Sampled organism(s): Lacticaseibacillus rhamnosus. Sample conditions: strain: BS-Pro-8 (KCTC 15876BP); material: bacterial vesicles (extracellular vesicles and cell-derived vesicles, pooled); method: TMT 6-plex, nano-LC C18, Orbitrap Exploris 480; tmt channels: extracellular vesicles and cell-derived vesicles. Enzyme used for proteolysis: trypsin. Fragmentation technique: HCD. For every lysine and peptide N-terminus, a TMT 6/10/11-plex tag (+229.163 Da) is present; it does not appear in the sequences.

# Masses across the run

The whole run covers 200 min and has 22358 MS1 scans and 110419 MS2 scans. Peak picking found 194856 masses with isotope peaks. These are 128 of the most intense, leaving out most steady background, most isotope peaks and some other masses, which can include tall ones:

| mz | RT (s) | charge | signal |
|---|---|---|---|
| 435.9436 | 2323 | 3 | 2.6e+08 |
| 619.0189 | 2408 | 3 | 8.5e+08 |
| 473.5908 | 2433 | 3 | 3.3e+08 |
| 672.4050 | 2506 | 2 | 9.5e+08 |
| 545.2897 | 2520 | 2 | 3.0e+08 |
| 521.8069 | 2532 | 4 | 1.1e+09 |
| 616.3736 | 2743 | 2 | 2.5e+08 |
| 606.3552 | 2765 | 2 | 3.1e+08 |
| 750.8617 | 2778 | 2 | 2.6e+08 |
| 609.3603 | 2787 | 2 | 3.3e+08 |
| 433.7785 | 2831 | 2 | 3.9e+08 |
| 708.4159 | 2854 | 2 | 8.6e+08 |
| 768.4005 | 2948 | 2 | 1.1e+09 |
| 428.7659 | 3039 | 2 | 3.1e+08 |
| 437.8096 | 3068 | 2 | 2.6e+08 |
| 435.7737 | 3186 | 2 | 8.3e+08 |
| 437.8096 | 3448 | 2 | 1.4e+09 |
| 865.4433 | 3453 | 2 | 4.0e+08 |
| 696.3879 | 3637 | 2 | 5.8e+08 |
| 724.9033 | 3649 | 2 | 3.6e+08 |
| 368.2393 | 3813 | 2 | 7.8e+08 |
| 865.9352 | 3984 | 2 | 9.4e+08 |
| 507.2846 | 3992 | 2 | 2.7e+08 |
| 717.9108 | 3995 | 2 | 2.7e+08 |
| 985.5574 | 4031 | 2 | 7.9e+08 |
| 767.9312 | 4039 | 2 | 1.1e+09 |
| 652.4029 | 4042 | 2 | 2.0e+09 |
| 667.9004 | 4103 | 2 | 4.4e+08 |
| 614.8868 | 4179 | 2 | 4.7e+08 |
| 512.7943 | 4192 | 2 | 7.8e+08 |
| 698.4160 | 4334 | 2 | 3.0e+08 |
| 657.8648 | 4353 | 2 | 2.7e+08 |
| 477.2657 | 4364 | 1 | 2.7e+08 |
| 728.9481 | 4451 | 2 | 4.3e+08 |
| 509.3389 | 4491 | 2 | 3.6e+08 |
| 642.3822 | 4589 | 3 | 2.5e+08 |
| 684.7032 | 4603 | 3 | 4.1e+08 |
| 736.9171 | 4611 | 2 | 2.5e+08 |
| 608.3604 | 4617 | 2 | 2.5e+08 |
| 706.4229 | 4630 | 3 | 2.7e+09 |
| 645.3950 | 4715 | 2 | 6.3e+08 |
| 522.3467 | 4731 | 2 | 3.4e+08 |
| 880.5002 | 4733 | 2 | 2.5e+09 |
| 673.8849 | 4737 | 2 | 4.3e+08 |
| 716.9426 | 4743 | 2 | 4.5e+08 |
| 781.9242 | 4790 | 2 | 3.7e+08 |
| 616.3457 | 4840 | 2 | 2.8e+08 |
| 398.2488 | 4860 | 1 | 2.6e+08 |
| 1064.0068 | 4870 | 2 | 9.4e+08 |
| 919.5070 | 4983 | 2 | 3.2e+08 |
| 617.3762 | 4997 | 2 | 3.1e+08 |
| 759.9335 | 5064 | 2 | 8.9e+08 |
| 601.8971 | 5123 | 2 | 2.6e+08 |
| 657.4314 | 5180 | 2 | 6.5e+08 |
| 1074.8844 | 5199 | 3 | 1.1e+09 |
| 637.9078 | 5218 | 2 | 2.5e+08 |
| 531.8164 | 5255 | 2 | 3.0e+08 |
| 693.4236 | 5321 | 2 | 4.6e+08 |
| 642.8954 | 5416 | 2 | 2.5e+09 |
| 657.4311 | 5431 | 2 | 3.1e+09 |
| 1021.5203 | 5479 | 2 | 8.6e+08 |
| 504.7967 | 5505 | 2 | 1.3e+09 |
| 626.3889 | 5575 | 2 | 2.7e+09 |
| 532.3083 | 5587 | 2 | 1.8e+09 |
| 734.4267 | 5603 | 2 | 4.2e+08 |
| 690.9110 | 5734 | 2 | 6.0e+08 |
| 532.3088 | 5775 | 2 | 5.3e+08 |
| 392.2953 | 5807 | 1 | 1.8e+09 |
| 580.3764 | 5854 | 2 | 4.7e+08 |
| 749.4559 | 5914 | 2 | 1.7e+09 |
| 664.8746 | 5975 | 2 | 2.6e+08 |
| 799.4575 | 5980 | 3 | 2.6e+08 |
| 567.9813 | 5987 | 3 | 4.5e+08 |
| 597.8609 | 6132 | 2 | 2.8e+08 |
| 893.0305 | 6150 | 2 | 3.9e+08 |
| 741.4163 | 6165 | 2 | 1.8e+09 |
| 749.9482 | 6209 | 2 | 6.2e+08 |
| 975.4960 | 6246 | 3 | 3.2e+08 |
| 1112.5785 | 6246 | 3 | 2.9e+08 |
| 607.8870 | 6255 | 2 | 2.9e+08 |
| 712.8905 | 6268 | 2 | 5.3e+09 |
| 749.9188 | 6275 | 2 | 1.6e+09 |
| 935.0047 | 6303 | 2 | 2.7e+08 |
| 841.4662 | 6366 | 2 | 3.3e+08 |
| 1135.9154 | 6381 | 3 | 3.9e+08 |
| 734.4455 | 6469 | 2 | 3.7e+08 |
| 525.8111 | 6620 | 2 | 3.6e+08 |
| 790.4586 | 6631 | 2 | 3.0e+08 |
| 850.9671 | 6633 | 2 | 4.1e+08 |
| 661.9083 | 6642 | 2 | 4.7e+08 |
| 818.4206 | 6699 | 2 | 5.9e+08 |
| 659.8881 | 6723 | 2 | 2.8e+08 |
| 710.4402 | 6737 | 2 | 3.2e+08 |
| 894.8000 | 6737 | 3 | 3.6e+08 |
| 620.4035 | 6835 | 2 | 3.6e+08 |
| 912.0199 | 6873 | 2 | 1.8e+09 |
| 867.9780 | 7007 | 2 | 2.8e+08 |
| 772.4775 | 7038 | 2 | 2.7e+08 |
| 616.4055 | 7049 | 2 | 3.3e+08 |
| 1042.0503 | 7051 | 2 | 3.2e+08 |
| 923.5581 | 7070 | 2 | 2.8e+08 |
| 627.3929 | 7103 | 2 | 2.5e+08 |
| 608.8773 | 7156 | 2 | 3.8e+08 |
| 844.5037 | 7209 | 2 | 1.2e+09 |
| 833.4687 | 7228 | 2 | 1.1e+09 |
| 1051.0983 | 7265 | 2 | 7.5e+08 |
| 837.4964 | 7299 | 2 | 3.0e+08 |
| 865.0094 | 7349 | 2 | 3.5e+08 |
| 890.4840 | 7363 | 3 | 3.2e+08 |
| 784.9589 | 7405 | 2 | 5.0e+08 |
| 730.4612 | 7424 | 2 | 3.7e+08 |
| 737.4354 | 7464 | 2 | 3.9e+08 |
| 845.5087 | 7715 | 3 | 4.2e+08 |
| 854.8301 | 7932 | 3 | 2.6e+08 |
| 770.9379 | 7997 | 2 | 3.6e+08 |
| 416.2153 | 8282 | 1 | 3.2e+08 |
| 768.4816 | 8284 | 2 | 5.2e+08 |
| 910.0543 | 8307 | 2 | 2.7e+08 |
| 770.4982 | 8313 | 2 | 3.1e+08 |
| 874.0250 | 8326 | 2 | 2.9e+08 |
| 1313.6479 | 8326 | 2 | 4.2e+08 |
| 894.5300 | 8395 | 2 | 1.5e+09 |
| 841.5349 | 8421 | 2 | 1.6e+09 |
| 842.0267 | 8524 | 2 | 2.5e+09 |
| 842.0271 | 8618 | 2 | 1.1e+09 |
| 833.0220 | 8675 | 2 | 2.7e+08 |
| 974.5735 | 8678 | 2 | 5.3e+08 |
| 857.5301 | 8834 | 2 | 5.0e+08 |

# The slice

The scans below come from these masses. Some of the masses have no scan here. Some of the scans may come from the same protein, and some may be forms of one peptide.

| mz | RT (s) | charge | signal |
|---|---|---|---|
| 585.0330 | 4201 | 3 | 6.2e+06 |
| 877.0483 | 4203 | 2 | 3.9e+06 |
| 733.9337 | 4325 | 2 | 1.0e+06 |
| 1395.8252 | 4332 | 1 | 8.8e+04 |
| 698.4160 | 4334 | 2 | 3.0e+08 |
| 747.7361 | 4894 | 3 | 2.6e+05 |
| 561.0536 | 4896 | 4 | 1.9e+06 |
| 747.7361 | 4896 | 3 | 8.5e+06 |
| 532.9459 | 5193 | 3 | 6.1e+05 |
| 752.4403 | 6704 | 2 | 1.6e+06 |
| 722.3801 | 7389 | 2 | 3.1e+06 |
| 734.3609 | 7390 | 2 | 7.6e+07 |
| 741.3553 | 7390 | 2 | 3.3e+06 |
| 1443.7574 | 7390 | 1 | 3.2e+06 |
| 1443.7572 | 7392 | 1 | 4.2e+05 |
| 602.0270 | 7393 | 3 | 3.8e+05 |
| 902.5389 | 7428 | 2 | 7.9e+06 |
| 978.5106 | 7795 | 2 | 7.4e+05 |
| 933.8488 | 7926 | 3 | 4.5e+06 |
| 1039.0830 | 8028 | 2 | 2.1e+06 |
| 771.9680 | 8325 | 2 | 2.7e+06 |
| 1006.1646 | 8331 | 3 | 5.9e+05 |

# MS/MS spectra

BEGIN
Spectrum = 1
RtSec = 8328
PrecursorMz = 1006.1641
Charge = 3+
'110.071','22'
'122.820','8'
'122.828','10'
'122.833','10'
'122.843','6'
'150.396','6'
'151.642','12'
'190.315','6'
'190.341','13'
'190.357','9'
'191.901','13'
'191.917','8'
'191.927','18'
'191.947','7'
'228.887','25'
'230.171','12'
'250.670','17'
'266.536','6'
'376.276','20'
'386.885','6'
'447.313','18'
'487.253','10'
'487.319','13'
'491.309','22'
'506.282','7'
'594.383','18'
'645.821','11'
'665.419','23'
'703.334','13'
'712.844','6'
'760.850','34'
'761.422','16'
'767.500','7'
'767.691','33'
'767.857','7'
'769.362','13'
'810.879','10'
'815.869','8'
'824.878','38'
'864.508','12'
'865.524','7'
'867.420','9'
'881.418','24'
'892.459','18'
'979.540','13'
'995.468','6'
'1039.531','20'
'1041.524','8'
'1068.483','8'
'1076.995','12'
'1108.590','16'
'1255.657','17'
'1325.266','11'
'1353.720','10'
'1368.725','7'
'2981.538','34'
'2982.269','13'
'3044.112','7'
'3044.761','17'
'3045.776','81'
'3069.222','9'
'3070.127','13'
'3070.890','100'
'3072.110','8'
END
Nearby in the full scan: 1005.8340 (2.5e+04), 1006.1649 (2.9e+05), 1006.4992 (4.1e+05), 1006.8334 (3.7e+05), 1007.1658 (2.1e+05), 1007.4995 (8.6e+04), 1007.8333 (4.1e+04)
Possible peptides: {"FEGTVEFHNDDQIFEDAQAFAK": "very strong"}
Protein: Pyridoxamine 5'-phosphate oxidase family protein (BWR10_01100, A0A2A5L5E7)
Fragment assignments: {"824.878": "b12^2+", "760.850": "b11^2+", "881.418": "b13^2+", "665.419": "y4", "110.071": "imm(H)", "376.276": "y1", "1039.531": "b7", "447.313": "y2", "892.459": "b6", "594.383": "y3", "1255.657": "y9", "1108.590": "y8", "703.334": "b10^2+", "979.540": "y7", "230.171": "intact tag", "864.508": "y6", "1076.995": "b16^2+", "645.821": "b9^2+", "815.869": "b12-18^2+", "1068.483": "b16-17^2+", "506.282": "b2"}

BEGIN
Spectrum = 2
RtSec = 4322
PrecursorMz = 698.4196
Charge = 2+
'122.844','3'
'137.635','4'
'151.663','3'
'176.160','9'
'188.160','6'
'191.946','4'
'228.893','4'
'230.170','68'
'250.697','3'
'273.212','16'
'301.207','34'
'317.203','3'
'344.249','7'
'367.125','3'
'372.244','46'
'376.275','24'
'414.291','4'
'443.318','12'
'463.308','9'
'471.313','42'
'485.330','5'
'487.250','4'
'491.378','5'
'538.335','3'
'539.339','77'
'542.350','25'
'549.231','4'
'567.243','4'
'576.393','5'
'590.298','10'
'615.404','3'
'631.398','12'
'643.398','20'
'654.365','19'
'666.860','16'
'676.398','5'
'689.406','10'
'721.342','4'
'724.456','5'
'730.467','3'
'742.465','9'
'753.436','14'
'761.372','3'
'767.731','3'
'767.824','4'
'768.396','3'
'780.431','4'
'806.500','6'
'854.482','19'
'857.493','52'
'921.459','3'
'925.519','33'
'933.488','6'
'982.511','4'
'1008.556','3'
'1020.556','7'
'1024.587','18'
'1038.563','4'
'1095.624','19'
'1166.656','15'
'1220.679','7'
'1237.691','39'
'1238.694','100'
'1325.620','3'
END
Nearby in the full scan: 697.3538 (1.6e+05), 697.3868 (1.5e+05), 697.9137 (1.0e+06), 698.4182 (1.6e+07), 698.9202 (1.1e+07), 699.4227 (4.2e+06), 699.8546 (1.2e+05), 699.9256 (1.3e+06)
Possible peptides: {"AAVATVDYK": "very strong"}
Protein: Pyridoxamine 5'-phosphate oxidase family protein (BWR10_01100, A0A2A5L5E7)
Fragment assignments: {"539.339": "y2", "230.170": "intact tag", "857.493": "b7", "372.244": "b2", "471.313": "b3", "301.207": "b1", "925.519": "y6", "542.350": "b4", "376.275": "y1", "643.398": "b5", "854.482": "y5", "1095.624": "y8", "654.365": "y3", "1024.587": "y7", "273.212": "a1", "753.436": "y4", "443.318": "a3", "689.406": "precursor-18^2+", "742.465": "b6", "344.249": "a2", "1020.556": "b8", "724.456": "b6-18", "615.404": "a5"}

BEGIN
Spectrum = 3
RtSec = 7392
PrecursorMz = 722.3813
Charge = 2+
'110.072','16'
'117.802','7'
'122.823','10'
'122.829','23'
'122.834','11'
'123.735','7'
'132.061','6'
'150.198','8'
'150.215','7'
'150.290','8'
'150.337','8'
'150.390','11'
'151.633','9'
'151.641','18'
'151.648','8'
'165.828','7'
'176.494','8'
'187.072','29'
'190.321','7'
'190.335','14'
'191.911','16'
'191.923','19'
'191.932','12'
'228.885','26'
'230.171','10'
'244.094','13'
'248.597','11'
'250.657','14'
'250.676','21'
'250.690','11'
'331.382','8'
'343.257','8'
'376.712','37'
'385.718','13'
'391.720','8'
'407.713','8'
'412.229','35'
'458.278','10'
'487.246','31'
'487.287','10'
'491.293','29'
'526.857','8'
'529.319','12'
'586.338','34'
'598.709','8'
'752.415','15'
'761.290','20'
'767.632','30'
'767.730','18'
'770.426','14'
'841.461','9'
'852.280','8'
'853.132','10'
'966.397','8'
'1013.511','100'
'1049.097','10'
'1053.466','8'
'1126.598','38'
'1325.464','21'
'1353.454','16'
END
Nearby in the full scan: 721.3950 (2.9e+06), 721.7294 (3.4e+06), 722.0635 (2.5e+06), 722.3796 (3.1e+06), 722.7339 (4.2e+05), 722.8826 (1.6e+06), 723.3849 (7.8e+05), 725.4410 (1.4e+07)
Possible peptides: {"LDAGPSAGDLIEG": "very strong"}
Protein: Pyridoxamine 5'-phosphate oxidase family protein (BWR10_01100, A0A2A5L5E7)
Fragment assignments: {"1013.511": "b9", "1126.598": "b10", "586.338": "b4", "187.072": "y2-18", "752.415": "b6-18", "770.426": "b6", "244.094": "internal DAG", "529.319": "b3", "230.171": "intact tag", "458.278": "b2", "841.461": "b7", "343.257": "b1"}

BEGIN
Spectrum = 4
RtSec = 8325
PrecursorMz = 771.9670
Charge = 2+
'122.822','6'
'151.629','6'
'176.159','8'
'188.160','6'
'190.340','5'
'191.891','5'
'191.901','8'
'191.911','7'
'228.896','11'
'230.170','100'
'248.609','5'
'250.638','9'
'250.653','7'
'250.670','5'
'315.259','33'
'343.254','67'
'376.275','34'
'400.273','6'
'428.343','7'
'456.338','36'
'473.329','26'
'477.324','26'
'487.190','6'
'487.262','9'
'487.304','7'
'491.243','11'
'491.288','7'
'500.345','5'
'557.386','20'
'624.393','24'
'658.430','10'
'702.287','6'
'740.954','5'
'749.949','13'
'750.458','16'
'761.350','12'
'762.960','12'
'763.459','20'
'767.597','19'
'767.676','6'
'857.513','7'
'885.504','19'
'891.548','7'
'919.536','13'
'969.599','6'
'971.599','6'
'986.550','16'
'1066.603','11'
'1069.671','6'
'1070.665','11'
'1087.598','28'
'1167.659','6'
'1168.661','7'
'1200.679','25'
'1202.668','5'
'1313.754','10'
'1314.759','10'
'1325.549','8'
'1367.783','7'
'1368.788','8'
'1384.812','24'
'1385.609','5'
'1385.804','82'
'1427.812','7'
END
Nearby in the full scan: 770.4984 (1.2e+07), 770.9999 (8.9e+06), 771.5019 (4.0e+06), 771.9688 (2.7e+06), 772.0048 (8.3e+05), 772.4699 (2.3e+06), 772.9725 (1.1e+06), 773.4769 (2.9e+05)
Possible peptides: {"LLTTNFFTK": "very strong"}
Protein: N-acetyltransferase (BWR10_00880, A0A2A5L3P3)
Fragment assignments: {"230.170": "intact tag", "343.254": "b1", "456.338": "b2", "376.275": "y1", "315.259": "a1", "1087.598": "y7", "477.324": "y2", "1200.679": "y8", "624.393": "y3", "763.459": "precursor-17^2+", "557.386": "b3", "885.504": "y5", "986.550": "y6", "919.536": "b6", "762.960": "precursor-18^2+", "1066.603": "b7", "658.430": "b4", "1168.661": "b8 isotope", "428.343": "a2", "891.548": "a6", "1167.659": "b8"}

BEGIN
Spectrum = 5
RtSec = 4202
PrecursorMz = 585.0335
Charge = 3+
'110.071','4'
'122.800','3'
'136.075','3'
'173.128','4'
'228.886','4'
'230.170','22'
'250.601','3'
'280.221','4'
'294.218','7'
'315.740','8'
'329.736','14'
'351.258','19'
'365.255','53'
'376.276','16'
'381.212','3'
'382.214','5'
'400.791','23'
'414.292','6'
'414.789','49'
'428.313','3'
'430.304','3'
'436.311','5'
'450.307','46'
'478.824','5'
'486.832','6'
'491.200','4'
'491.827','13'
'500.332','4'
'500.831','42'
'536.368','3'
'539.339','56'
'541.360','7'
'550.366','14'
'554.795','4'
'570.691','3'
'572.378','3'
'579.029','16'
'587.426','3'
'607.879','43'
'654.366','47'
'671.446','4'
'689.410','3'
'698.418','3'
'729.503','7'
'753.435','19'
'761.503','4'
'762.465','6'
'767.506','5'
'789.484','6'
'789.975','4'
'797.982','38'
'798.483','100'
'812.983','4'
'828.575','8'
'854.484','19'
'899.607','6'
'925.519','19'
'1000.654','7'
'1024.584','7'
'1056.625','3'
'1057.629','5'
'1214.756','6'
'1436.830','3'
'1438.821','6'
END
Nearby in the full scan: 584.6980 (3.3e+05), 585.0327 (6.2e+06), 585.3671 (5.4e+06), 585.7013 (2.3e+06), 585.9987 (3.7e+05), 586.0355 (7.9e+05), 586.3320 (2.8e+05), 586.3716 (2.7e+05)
Against scan 2, the neutral mass is about 357.25 Da heavier. Recurring here: scan 2's y1, y2, y3, y4, y5, y6 and y7. Shifted by that mass: scan 2's b2 to 729.503 (b3 here), b3 to 828.575 (b4 here), b4 to 899.607 (b5 here), b5 to 1000.654 (b6 here), b7 to 1214.756 (b8 here).
Possible peptides: {"KAAVATVDYK": "very strong"}
Protein: Pyridoxamine 5'-phosphate oxidase family protein (BWR10_01100, A0A2A5L5E7)
Fragment assignments: {"539.339": "y2", "365.255": "b3^2+", "414.789": "b4^2+", "654.366": "y3", "450.307": "b5^2+", "607.879": "b8^2+", "500.831": "b6^2+", "230.170": "intact tag", "753.435": "y4", "925.519": "y6", "854.484": "y5", "376.276": "y1", "579.029": "precursor-18^3+", "329.736": "b2^2+", "550.366": "b7^2+", "491.827": "b6-18^2+", "828.575": "b4", "729.503": "b3", "294.218": "b1^2+", "1024.584": "y7", "1000.654": "b6", "541.360": "b7-18^2+", "899.607": "b5", "1214.756": "b8", "136.075": "imm(Y)", "689.410": "b9^2+", "587.426": "b1"}

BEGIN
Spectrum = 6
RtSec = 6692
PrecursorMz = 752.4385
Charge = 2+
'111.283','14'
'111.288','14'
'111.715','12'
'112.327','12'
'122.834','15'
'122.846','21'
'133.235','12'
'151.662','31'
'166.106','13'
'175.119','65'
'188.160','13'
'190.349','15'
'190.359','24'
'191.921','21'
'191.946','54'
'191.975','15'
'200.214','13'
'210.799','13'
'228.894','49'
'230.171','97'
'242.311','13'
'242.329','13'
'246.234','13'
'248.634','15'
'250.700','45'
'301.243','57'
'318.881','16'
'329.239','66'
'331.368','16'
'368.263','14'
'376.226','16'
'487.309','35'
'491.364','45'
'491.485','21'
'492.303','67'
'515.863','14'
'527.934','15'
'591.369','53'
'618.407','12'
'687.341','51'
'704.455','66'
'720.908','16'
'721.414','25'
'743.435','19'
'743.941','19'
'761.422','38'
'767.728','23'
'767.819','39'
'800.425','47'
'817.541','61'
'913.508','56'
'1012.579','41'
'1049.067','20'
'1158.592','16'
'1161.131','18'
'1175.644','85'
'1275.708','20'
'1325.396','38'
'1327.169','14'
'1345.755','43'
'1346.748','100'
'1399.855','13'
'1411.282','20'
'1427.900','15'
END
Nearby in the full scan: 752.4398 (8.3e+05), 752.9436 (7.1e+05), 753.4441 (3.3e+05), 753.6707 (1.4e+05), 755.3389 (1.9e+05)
Possible peptides: {"VYVILPATNER": "very strong"}
Protein: N-acetyltransferase (BWR10_00880, A0A2A5L3P3)
Fragment assignments: {"230.171": "intact tag", "1175.644": "y10", "492.303": "b2", "704.455": "b4", "329.239": "b1", "175.119": "y1", "817.541": "b5", "301.243": "a1", "913.508": "y8", "591.369": "b3", "687.341": "y6", "800.425": "y7", "1012.579": "y9", "743.941": "precursor-18^2+ isotope", "743.435": "precursor-18^2+", "376.226": "internal YVI"}

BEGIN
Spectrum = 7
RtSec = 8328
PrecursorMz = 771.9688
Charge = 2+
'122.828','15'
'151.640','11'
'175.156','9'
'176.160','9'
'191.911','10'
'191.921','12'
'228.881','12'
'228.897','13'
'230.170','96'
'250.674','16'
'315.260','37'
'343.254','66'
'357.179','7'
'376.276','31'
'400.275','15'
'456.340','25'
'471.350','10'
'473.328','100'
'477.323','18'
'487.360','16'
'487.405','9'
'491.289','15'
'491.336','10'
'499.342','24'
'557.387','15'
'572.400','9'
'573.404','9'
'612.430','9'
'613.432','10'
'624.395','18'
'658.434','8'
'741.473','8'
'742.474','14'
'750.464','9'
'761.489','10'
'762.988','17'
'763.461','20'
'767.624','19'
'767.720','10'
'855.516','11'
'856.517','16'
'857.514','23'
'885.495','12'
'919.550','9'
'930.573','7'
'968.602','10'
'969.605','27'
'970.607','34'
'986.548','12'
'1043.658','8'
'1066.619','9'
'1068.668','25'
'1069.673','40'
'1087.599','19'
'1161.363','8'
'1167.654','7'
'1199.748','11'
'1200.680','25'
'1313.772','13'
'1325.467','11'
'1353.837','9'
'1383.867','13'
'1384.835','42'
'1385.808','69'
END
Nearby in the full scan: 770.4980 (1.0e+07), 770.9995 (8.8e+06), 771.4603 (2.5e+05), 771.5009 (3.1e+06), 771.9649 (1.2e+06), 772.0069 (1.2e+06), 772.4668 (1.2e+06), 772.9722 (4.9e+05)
The same precursor as scan 4 and at about the same time. Recurring here: scan 4's b8, y1, y2, y3, y5, y6, y7 and y8.
Possible peptides: {"LLTTNFFTK": "very strong"}
Protein: N-acetyltransferase (BWR10_00880, A0A2A5L3P3)
Fragment assignments: {"230.170": "intact tag", "343.254": "b1", "315.260": "a1", "376.276": "y1", "1200.680": "y8", "456.340": "b2", "763.461": "precursor-17^2+", "1087.599": "y7", "477.323": "y2", "624.395": "y3", "557.387": "b3", "885.495": "y5", "986.548": "y6", "919.550": "b6", "1066.619": "b7", "658.434": "b4", "1167.654": "b8"}
Likely also present: IGVIENLVPK/2 at m/z 770.50, with b2 400.275, y2 473.328, b3 499.342, y3 572.400, b4 612.430, b5 741.473, b6 855.516, b7 968.602

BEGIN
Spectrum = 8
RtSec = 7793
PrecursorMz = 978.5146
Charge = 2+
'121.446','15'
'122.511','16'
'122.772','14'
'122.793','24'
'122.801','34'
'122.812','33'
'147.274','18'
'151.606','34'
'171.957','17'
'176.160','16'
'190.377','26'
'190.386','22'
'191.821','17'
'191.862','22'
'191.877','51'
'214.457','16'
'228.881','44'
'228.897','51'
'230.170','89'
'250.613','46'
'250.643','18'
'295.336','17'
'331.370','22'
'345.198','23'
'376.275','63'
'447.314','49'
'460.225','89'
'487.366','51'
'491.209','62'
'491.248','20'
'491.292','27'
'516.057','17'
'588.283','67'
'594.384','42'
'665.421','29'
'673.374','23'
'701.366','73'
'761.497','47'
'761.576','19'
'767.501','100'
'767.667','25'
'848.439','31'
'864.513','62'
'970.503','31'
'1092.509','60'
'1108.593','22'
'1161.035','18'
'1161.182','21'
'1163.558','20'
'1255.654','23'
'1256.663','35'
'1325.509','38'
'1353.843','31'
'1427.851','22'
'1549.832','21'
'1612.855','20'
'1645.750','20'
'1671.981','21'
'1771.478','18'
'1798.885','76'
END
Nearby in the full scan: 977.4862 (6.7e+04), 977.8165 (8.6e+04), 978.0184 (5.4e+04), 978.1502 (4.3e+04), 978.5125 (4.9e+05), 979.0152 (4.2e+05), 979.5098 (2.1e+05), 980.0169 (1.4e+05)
Compared with scan 1, this peptide measures about 1060.46 Da lighter. Recurring here: scan 1's y1, y2, y3, y4, y6, y8 and y9.
Possible peptides: {"DDQIFEDAQAFAK": "very strong"}
Protein: Pyridoxamine 5'-phosphate oxidase family protein (BWR10_01100, A0A2A5L5E7)
Fragment assignments: {"230.170": "intact tag", "460.225": "b2", "701.366": "b4", "588.283": "b3", "376.275": "y1", "864.513": "y6", "1092.509": "b7", "447.314": "y2", "594.384": "y3", "1256.663": "y9 isotope", "848.439": "b5", "665.421": "y4", "1255.654": "y9", "673.374": "a4", "345.198": "b1", "1108.593": "y8", "1163.558": "b8"}

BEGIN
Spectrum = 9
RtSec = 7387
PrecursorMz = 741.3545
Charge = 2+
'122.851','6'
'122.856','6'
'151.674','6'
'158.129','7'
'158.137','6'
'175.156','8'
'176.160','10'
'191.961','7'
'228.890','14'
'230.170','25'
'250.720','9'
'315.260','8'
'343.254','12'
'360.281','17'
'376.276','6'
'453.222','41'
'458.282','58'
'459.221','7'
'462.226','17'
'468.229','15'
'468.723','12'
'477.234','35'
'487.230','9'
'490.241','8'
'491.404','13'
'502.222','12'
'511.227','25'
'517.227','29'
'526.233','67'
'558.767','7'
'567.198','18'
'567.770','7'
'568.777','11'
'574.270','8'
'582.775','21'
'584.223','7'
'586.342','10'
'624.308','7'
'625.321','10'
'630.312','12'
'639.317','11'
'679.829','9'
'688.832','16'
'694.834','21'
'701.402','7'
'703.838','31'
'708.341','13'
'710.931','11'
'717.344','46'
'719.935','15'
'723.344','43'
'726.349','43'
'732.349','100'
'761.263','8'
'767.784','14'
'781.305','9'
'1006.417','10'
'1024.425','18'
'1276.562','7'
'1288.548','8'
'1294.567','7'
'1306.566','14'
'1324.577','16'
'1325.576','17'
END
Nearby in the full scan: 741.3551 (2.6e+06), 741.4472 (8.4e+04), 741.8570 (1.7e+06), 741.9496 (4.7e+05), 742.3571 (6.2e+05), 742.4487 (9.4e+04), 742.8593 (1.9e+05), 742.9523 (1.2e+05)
Possible peptides: {"LDAGPSAGDLIEG with a calcium ion in place of two protons (+37.947 Da); the site is not settled": "weak"}
Protein: Pyridoxamine 5'-phosphate oxidase family protein (BWR10_01100, A0A2A5L5E7), if the peptide is right
Fragment assignments: {"732.349": "precursor-18^2+", "458.282": "b2", "230.170": "intact tag", "1024.425": "y11", "343.254": "b1", "586.342": "b4", "1006.417": "y11-18", "781.305": "y8-18", "315.260": "a1", "584.223": "y5"}

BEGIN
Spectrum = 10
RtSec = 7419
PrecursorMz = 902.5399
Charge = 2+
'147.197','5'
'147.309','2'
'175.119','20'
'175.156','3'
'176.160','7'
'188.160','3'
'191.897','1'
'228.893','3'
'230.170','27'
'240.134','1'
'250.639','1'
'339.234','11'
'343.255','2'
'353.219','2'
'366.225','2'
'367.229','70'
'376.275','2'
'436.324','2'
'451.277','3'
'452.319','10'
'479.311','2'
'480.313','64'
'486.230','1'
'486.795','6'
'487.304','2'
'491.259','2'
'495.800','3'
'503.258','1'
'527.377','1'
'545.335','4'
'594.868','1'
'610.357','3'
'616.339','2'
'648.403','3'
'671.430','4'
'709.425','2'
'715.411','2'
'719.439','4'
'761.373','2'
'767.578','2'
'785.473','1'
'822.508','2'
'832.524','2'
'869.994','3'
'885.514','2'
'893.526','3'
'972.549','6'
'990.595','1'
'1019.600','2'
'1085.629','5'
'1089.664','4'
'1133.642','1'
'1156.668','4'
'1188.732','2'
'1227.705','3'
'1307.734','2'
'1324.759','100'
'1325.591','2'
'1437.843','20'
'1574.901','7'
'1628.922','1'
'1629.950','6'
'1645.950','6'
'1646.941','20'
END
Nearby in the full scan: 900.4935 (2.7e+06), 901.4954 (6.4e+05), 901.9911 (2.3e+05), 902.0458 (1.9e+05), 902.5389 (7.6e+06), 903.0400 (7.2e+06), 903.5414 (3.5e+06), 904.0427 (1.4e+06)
Possible peptides: {"HLPAAISAVVINVDR": "very strong"}
Protein: Pyridoxamine 5'-phosphate oxidase family protein (BWR10_01100, A0A2A5L5E7)
Fragment assignments: {"1324.759": "y13", "367.229": "b1", "480.313": "b2", "230.170": "intact tag", "175.119": "y1", "1437.843": "y14", "339.234": "a1", "452.319": "a2", "972.549": "y9", "1629.950": "b14", "486.795": "b8-18^2+", "1085.629": "y10", "719.439": "b5", "1156.668": "y11", "1089.664": "b9", "545.335": "b9^2+", "495.800": "b8^2+", "893.526": "precursor-18^2+", "648.403": "b4", "1227.705": "y12", "451.277": "b7-18^2+", "1307.734": "y13-17", "832.524": "b6", "715.411": "y6", "1188.732": "b10", "616.339": "y5", "885.514": "y8", "353.219": "internal LPAA", "503.258": "y4", "990.595": "b8", "486.230": "y4-17", "594.868": "b10^2+", "240.134": "internal PAA"}

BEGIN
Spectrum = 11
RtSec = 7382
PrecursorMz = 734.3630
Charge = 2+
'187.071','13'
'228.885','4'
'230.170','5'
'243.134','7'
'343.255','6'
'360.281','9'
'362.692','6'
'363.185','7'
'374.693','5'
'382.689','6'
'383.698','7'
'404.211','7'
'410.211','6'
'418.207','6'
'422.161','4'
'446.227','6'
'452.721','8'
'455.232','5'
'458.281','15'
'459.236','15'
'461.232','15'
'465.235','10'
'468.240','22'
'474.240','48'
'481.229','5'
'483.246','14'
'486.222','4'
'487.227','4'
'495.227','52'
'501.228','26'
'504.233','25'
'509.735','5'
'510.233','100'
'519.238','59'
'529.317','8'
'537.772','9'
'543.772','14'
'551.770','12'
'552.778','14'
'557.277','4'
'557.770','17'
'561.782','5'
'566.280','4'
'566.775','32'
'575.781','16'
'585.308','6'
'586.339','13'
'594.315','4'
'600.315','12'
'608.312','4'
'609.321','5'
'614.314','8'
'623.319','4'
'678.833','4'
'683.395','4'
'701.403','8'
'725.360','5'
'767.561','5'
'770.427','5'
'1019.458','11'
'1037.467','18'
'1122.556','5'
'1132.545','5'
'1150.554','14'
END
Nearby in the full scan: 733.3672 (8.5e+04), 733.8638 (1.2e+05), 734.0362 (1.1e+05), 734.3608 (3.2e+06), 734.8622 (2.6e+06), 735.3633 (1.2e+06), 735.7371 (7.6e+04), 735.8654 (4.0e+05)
Possible peptides: {"LDAGPSAGDLIEG and an aluminium ion in place of three protons (+23.958 Da), position not fixed by the fragments": "weak"}
Protein: Pyridoxamine 5'-phosphate oxidase family protein (BWR10_01100, A0A2A5L5E7), if the peptide is right
Fragment assignments: {"1037.467": "b9", "458.281": "b2", "1150.554": "b10", "187.071": "y2-18", "586.339": "b4", "1019.458": "b9-18", "529.317": "b3", "343.255": "b1", "770.427": "b6", "230.170": "intact tag", "1132.545": "b10-18", "1122.556": "a10", "725.360": "precursor-18^2+", "683.395": "b5"}

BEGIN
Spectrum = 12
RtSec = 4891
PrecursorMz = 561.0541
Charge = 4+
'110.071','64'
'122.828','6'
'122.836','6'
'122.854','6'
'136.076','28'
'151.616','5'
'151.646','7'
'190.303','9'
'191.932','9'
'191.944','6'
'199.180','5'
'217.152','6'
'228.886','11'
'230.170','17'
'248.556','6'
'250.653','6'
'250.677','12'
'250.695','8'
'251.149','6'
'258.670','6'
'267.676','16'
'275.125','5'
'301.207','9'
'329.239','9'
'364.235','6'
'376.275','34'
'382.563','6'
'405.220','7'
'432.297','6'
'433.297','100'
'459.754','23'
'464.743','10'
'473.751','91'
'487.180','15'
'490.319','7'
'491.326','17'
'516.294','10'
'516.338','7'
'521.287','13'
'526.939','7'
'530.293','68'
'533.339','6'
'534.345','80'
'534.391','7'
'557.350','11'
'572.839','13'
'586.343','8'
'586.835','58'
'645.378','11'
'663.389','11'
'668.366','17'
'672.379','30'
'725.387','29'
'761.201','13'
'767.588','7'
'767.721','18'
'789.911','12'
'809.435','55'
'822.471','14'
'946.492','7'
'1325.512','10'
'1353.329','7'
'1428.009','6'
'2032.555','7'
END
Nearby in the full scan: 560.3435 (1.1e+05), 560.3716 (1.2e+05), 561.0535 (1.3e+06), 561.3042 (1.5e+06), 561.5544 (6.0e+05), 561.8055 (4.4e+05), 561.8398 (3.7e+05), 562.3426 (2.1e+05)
Possible peptides: {"VLDDHHLIYNEETGK": "very strong"}
Protein: Pyridoxamine 5'-phosphate oxidase family protein (BWR10_01100, A0A2A5L5E7)
Fragment assignments: {"433.297": "y2", "473.751": "b6^2+", "534.345": "y3", "530.293": "b7^2+", "110.071": "imm(H)", "586.835": "b8^2+", "809.435": "b5", "376.275": "y1", "672.379": "b4", "725.387": "b10^2+", "136.076": "imm(Y)", "668.366": "b9^2+", "230.170": "intact tag", "267.676": "y3^2+", "521.287": "b7-18^2+", "789.911": "b11^2+", "557.350": "b3", "663.389": "y4", "645.378": "y4-18", "464.743": "b6-18^2+", "329.239": "b1", "405.220": "b5^2+", "946.492": "b6", "526.939": "b11^3+", "516.338": "y3-18", "258.670": "y3-18^2+", "364.235": "internal HLI", "251.149": "internal HL", "217.152": "y2^2+", "275.125": "internal HH"}

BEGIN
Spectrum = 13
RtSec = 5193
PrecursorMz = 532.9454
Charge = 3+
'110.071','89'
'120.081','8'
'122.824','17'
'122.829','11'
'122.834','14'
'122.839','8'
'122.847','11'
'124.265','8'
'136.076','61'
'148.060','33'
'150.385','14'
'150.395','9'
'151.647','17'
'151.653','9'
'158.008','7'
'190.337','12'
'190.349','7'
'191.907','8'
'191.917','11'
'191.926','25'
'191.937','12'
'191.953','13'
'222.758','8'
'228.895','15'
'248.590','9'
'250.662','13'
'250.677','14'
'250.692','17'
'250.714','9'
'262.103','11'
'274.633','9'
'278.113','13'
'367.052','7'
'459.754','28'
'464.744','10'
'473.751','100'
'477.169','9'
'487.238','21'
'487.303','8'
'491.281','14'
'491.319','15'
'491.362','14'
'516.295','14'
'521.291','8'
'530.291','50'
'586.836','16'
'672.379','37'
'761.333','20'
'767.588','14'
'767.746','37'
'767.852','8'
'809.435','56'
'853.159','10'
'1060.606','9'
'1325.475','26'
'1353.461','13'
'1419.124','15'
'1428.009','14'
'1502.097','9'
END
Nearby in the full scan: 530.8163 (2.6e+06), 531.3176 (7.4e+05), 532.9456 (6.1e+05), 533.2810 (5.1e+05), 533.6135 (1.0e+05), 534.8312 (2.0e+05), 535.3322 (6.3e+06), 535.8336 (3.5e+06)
Relative to scan 12, this peptide measures about 644.37 Da lighter. Recurring here: that scan's b4, b5, b6^2+, b7^2+ and b8^2+.
Possible peptides: {"VLDDHHLIYNE": "very strong"}
Protein: Pyridoxamine 5'-phosphate oxidase family protein (BWR10_01100, A0A2A5L5E7)
Fragment assignments: {"473.751": "b6^2+", "110.071": "imm(H)", "136.076": "imm(Y)", "809.435": "b5", "530.291": "b7^2+", "672.379": "b4", "148.060": "y1", "586.836": "b8^2+", "278.113": "internal YN", "262.103": "y2", "464.744": "b6-18^2+", "521.291": "b7-18^2+"}

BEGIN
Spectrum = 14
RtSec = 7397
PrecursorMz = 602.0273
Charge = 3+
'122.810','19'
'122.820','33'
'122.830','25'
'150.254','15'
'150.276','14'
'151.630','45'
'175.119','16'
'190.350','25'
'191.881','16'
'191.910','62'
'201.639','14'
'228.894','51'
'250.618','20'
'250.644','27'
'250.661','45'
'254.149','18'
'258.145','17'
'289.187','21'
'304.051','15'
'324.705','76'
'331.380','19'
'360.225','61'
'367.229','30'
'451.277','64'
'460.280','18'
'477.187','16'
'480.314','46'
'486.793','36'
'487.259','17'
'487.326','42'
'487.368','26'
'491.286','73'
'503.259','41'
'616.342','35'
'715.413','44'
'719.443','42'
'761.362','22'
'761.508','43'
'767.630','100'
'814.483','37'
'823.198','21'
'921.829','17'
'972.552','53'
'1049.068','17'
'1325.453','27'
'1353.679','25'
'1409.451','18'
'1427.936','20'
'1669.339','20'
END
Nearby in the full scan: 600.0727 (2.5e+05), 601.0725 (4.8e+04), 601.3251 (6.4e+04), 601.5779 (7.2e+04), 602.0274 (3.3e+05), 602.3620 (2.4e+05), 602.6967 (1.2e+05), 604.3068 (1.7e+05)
Same neutral mass as scan 10, at another charge and at about the same time. Shared peaks include scan 10's b1, b2, b5, y1, y4, y5, y6 and y9.
Possible peptides: {"HLPAAISAVVINVDR": "very strong"}
Protein: Pyridoxamine 5'-phosphate oxidase family protein (BWR10_01100, A0A2A5L5E7)
Fragment assignments: {"324.705": "b4^2+", "451.277": "b7-18^2+", "360.225": "b5^2+", "972.552": "y9", "480.314": "b2", "715.413": "y6", "719.443": "b5", "503.259": "y4", "814.483": "y7", "486.793": "b8-18^2+", "616.342": "y5", "367.229": "b1", "289.187": "b3^2+", "460.280": "b7^2+", "258.145": "internal SAV", "175.119": "y1"}

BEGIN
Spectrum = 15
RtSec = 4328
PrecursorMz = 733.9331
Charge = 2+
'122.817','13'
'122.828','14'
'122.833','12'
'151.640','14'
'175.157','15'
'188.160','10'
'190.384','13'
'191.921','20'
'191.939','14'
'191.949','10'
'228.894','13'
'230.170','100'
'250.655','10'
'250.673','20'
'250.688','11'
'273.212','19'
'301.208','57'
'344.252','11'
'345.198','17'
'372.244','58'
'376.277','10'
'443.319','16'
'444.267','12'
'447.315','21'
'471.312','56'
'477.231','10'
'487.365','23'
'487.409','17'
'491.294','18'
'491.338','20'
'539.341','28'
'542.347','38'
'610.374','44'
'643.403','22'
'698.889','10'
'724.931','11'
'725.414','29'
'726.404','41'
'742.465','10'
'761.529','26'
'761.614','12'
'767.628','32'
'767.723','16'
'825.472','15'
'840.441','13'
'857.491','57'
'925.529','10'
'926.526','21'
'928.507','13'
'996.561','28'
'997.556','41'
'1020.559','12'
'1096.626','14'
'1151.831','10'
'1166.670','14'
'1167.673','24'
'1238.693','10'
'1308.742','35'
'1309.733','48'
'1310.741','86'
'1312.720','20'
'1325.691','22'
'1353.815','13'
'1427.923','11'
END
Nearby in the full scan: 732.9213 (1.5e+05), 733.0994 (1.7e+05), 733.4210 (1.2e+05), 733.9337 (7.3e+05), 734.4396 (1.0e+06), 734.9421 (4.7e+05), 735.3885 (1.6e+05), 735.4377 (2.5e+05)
Against scan 2, the neutral mass is about 71.03 Da heavier. Recurring here: that scan's b1, b2, b3, b4, b5, b6, b7 and b8. Moved by the same mass: scan 2's y2 to 610.374 (y3 here), y5 to 925.529 (y6 here), y6 to 996.561 (y7 here), y8 to 1166.670 (y9 here).
Possible peptides: {"AAVATVDYKA": "very strong"}
Protein: Pyridoxamine 5'-phosphate oxidase family protein (BWR10_01100, A0A2A5L5E7)
Fragment assignments: {"230.170": "intact tag", "372.244": "b2", "857.491": "b7", "301.208": "b1", "471.312": "b3", "610.374": "y3", "542.347": "b4", "725.414": "y4", "996.561": "y7", "643.403": "b5", "447.315": "y2", "273.212": "a1", "443.319": "a3", "1166.670": "y9", "1020.559": "b8", "724.931": "precursor-18^2+", "344.252": "a2", "742.465": "b6", "925.529": "y6"}

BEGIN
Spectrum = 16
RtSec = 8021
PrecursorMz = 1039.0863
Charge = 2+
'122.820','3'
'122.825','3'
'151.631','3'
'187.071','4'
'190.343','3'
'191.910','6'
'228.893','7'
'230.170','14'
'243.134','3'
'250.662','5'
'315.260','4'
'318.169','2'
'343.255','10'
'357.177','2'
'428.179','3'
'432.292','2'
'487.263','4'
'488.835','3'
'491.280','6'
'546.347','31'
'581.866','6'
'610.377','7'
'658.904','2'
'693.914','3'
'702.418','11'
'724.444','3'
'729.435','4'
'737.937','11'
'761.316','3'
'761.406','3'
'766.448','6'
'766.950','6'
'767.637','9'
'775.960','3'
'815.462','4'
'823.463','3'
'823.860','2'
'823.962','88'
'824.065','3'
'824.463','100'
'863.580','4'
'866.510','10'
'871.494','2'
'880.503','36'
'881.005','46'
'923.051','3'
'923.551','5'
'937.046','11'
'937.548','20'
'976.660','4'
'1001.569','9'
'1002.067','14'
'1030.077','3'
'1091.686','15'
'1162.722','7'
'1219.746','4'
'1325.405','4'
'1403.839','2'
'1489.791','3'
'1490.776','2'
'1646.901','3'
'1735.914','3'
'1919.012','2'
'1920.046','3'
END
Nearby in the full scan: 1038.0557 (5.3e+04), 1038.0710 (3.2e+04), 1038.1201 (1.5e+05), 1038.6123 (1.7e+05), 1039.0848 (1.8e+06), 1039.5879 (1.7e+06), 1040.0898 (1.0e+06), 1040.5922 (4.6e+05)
Against scan 3, the neutral mass is about 633.41 Da heavier. The peaks in common include scan 3's b1. Moved by the same mass: scan 3's b2 to 1091.686 (b5 here), b3 to 1162.722 (b6 here), b4 to 1219.746 (b7 here), b6 to 1403.839 (b9 here).
Possible peptides: {"IYKLDAGPSAGDLIEG": "very strong"}
Protein: Pyridoxamine 5'-phosphate oxidase family protein (BWR10_01100, A0A2A5L5E7)
Fragment assignments: {"824.463": "b12^2+ isotope", "823.962": "b12^2+", "881.005": "b13^2+ isotope", "880.503": "b13^2+", "937.548": "b14^2+ isotope", "1091.686": "b5", "230.170": "intact tag", "1002.067": "b15^2+ isotope", "737.937": "b10^2+", "702.418": "b9^2+", "937.046": "b14^2+", "343.255": "b1", "1001.569": "b15^2+", "1162.722": "b6", "766.950": "b11^2+ isotope", "766.448": "b11^2+", "1219.746": "b7", "863.580": "b3", "187.071": "y2-18", "315.260": "a1", "976.660": "b4", "243.134": "internal IE", "1030.077": "precursor-18^2+", "428.179": "internal PSAGD", "658.904": "b8^2+", "1403.839": "b9", "871.494": "b13-18^2+", "318.169": "y3", "357.177": "internal LDAG"}

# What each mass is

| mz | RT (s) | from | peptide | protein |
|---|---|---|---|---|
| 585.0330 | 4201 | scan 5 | KAAVATVDYK | Pyridoxamine 5'-phosphate oxidase family protein (A0A2A5L5E7) |
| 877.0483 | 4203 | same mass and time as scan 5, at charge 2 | KAAVATVDYK | Pyridoxamine 5'-phosphate oxidase family protein (A0A2A5L5E7) |
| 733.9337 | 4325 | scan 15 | AAVATVDYKA | Pyridoxamine 5'-phosphate oxidase family protein (A0A2A5L5E7) |
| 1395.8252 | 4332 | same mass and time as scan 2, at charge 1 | AAVATVDYK | Pyridoxamine 5'-phosphate oxidase family protein (A0A2A5L5E7) |
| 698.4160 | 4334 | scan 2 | AAVATVDYK | Pyridoxamine 5'-phosphate oxidase family protein (A0A2A5L5E7) |
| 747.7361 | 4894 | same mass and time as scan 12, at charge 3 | VLDDHHLIYNEETGK | Pyridoxamine 5'-phosphate oxidase family protein (A0A2A5L5E7) |
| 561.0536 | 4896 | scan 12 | VLDDHHLIYNEETGK | Pyridoxamine 5'-phosphate oxidase family protein (A0A2A5L5E7) |
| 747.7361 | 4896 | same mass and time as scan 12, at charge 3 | VLDDHHLIYNEETGK | Pyridoxamine 5'-phosphate oxidase family protein (A0A2A5L5E7) |
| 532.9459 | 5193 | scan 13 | VLDDHHLIYNE | Pyridoxamine 5'-phosphate oxidase family protein (A0A2A5L5E7) |
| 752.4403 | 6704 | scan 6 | VYVILPATNER | N-acetyltransferase (A0A2A5L3P3) |
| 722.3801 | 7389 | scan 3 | LDAGPSAGDLIEG | Pyridoxamine 5'-phosphate oxidase family protein (A0A2A5L5E7) |
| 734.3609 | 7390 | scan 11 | LDAGPSAGDLIEG + an aluminium ion in place of three protons (+23.958 Da) (site open) (only a guess) | Pyridoxamine 5'-phosphate oxidase family protein (A0A2A5L5E7), if the peptide is right |
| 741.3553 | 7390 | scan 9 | LDAGPSAGDLIEG, carrying a calcium ion in place of two protons (+37.947 Da) at an undetermined site (only a guess) | Pyridoxamine 5'-phosphate oxidase family protein (A0A2A5L5E7), if the peptide is right |
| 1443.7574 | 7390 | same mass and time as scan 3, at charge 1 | LDAGPSAGDLIEG | Pyridoxamine 5'-phosphate oxidase family protein (A0A2A5L5E7) |
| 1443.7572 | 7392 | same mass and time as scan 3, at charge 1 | LDAGPSAGDLIEG | Pyridoxamine 5'-phosphate oxidase family protein (A0A2A5L5E7) |
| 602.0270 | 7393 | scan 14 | HLPAAISAVVINVDR | Pyridoxamine 5'-phosphate oxidase family protein (A0A2A5L5E7) |
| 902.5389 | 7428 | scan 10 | HLPAAISAVVINVDR | Pyridoxamine 5'-phosphate oxidase family protein (A0A2A5L5E7) |
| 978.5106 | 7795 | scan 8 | DDQIFEDAQAFAK | Pyridoxamine 5'-phosphate oxidase family protein (A0A2A5L5E7) |
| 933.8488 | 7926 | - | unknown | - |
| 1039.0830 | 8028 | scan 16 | IYKLDAGPSAGDLIEG | Pyridoxamine 5'-phosphate oxidase family protein (A0A2A5L5E7) |
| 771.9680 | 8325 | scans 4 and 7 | LLTTNFFTK | N-acetyltransferase (A0A2A5L3P3) |
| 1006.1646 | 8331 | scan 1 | FEGTVEFHNDDQIFEDAQAFAK | Pyridoxamine 5'-phosphate oxidase family protein (A0A2A5L5E7) |

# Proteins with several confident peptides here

- Scans 1, 2, 3, 5, 8, 10, 12, 13, 14, 15 and 16: 10 peptides of Pyridoxamine 5'-phosphate oxidase family protein (BWR10_01100, A0A2A5L5E7). These scans cover residues 38-52, 63-73, 79-100 and 103-133 of its 133 residues. Scans 9 and 11 may belong here too.
- Scans 4, 6 and 7: 2 peptides of N-acetyltransferase (BWR10_00880, A0A2A5L3P3). These scans cover residues 133-143 and 147-155 of its 191 residues.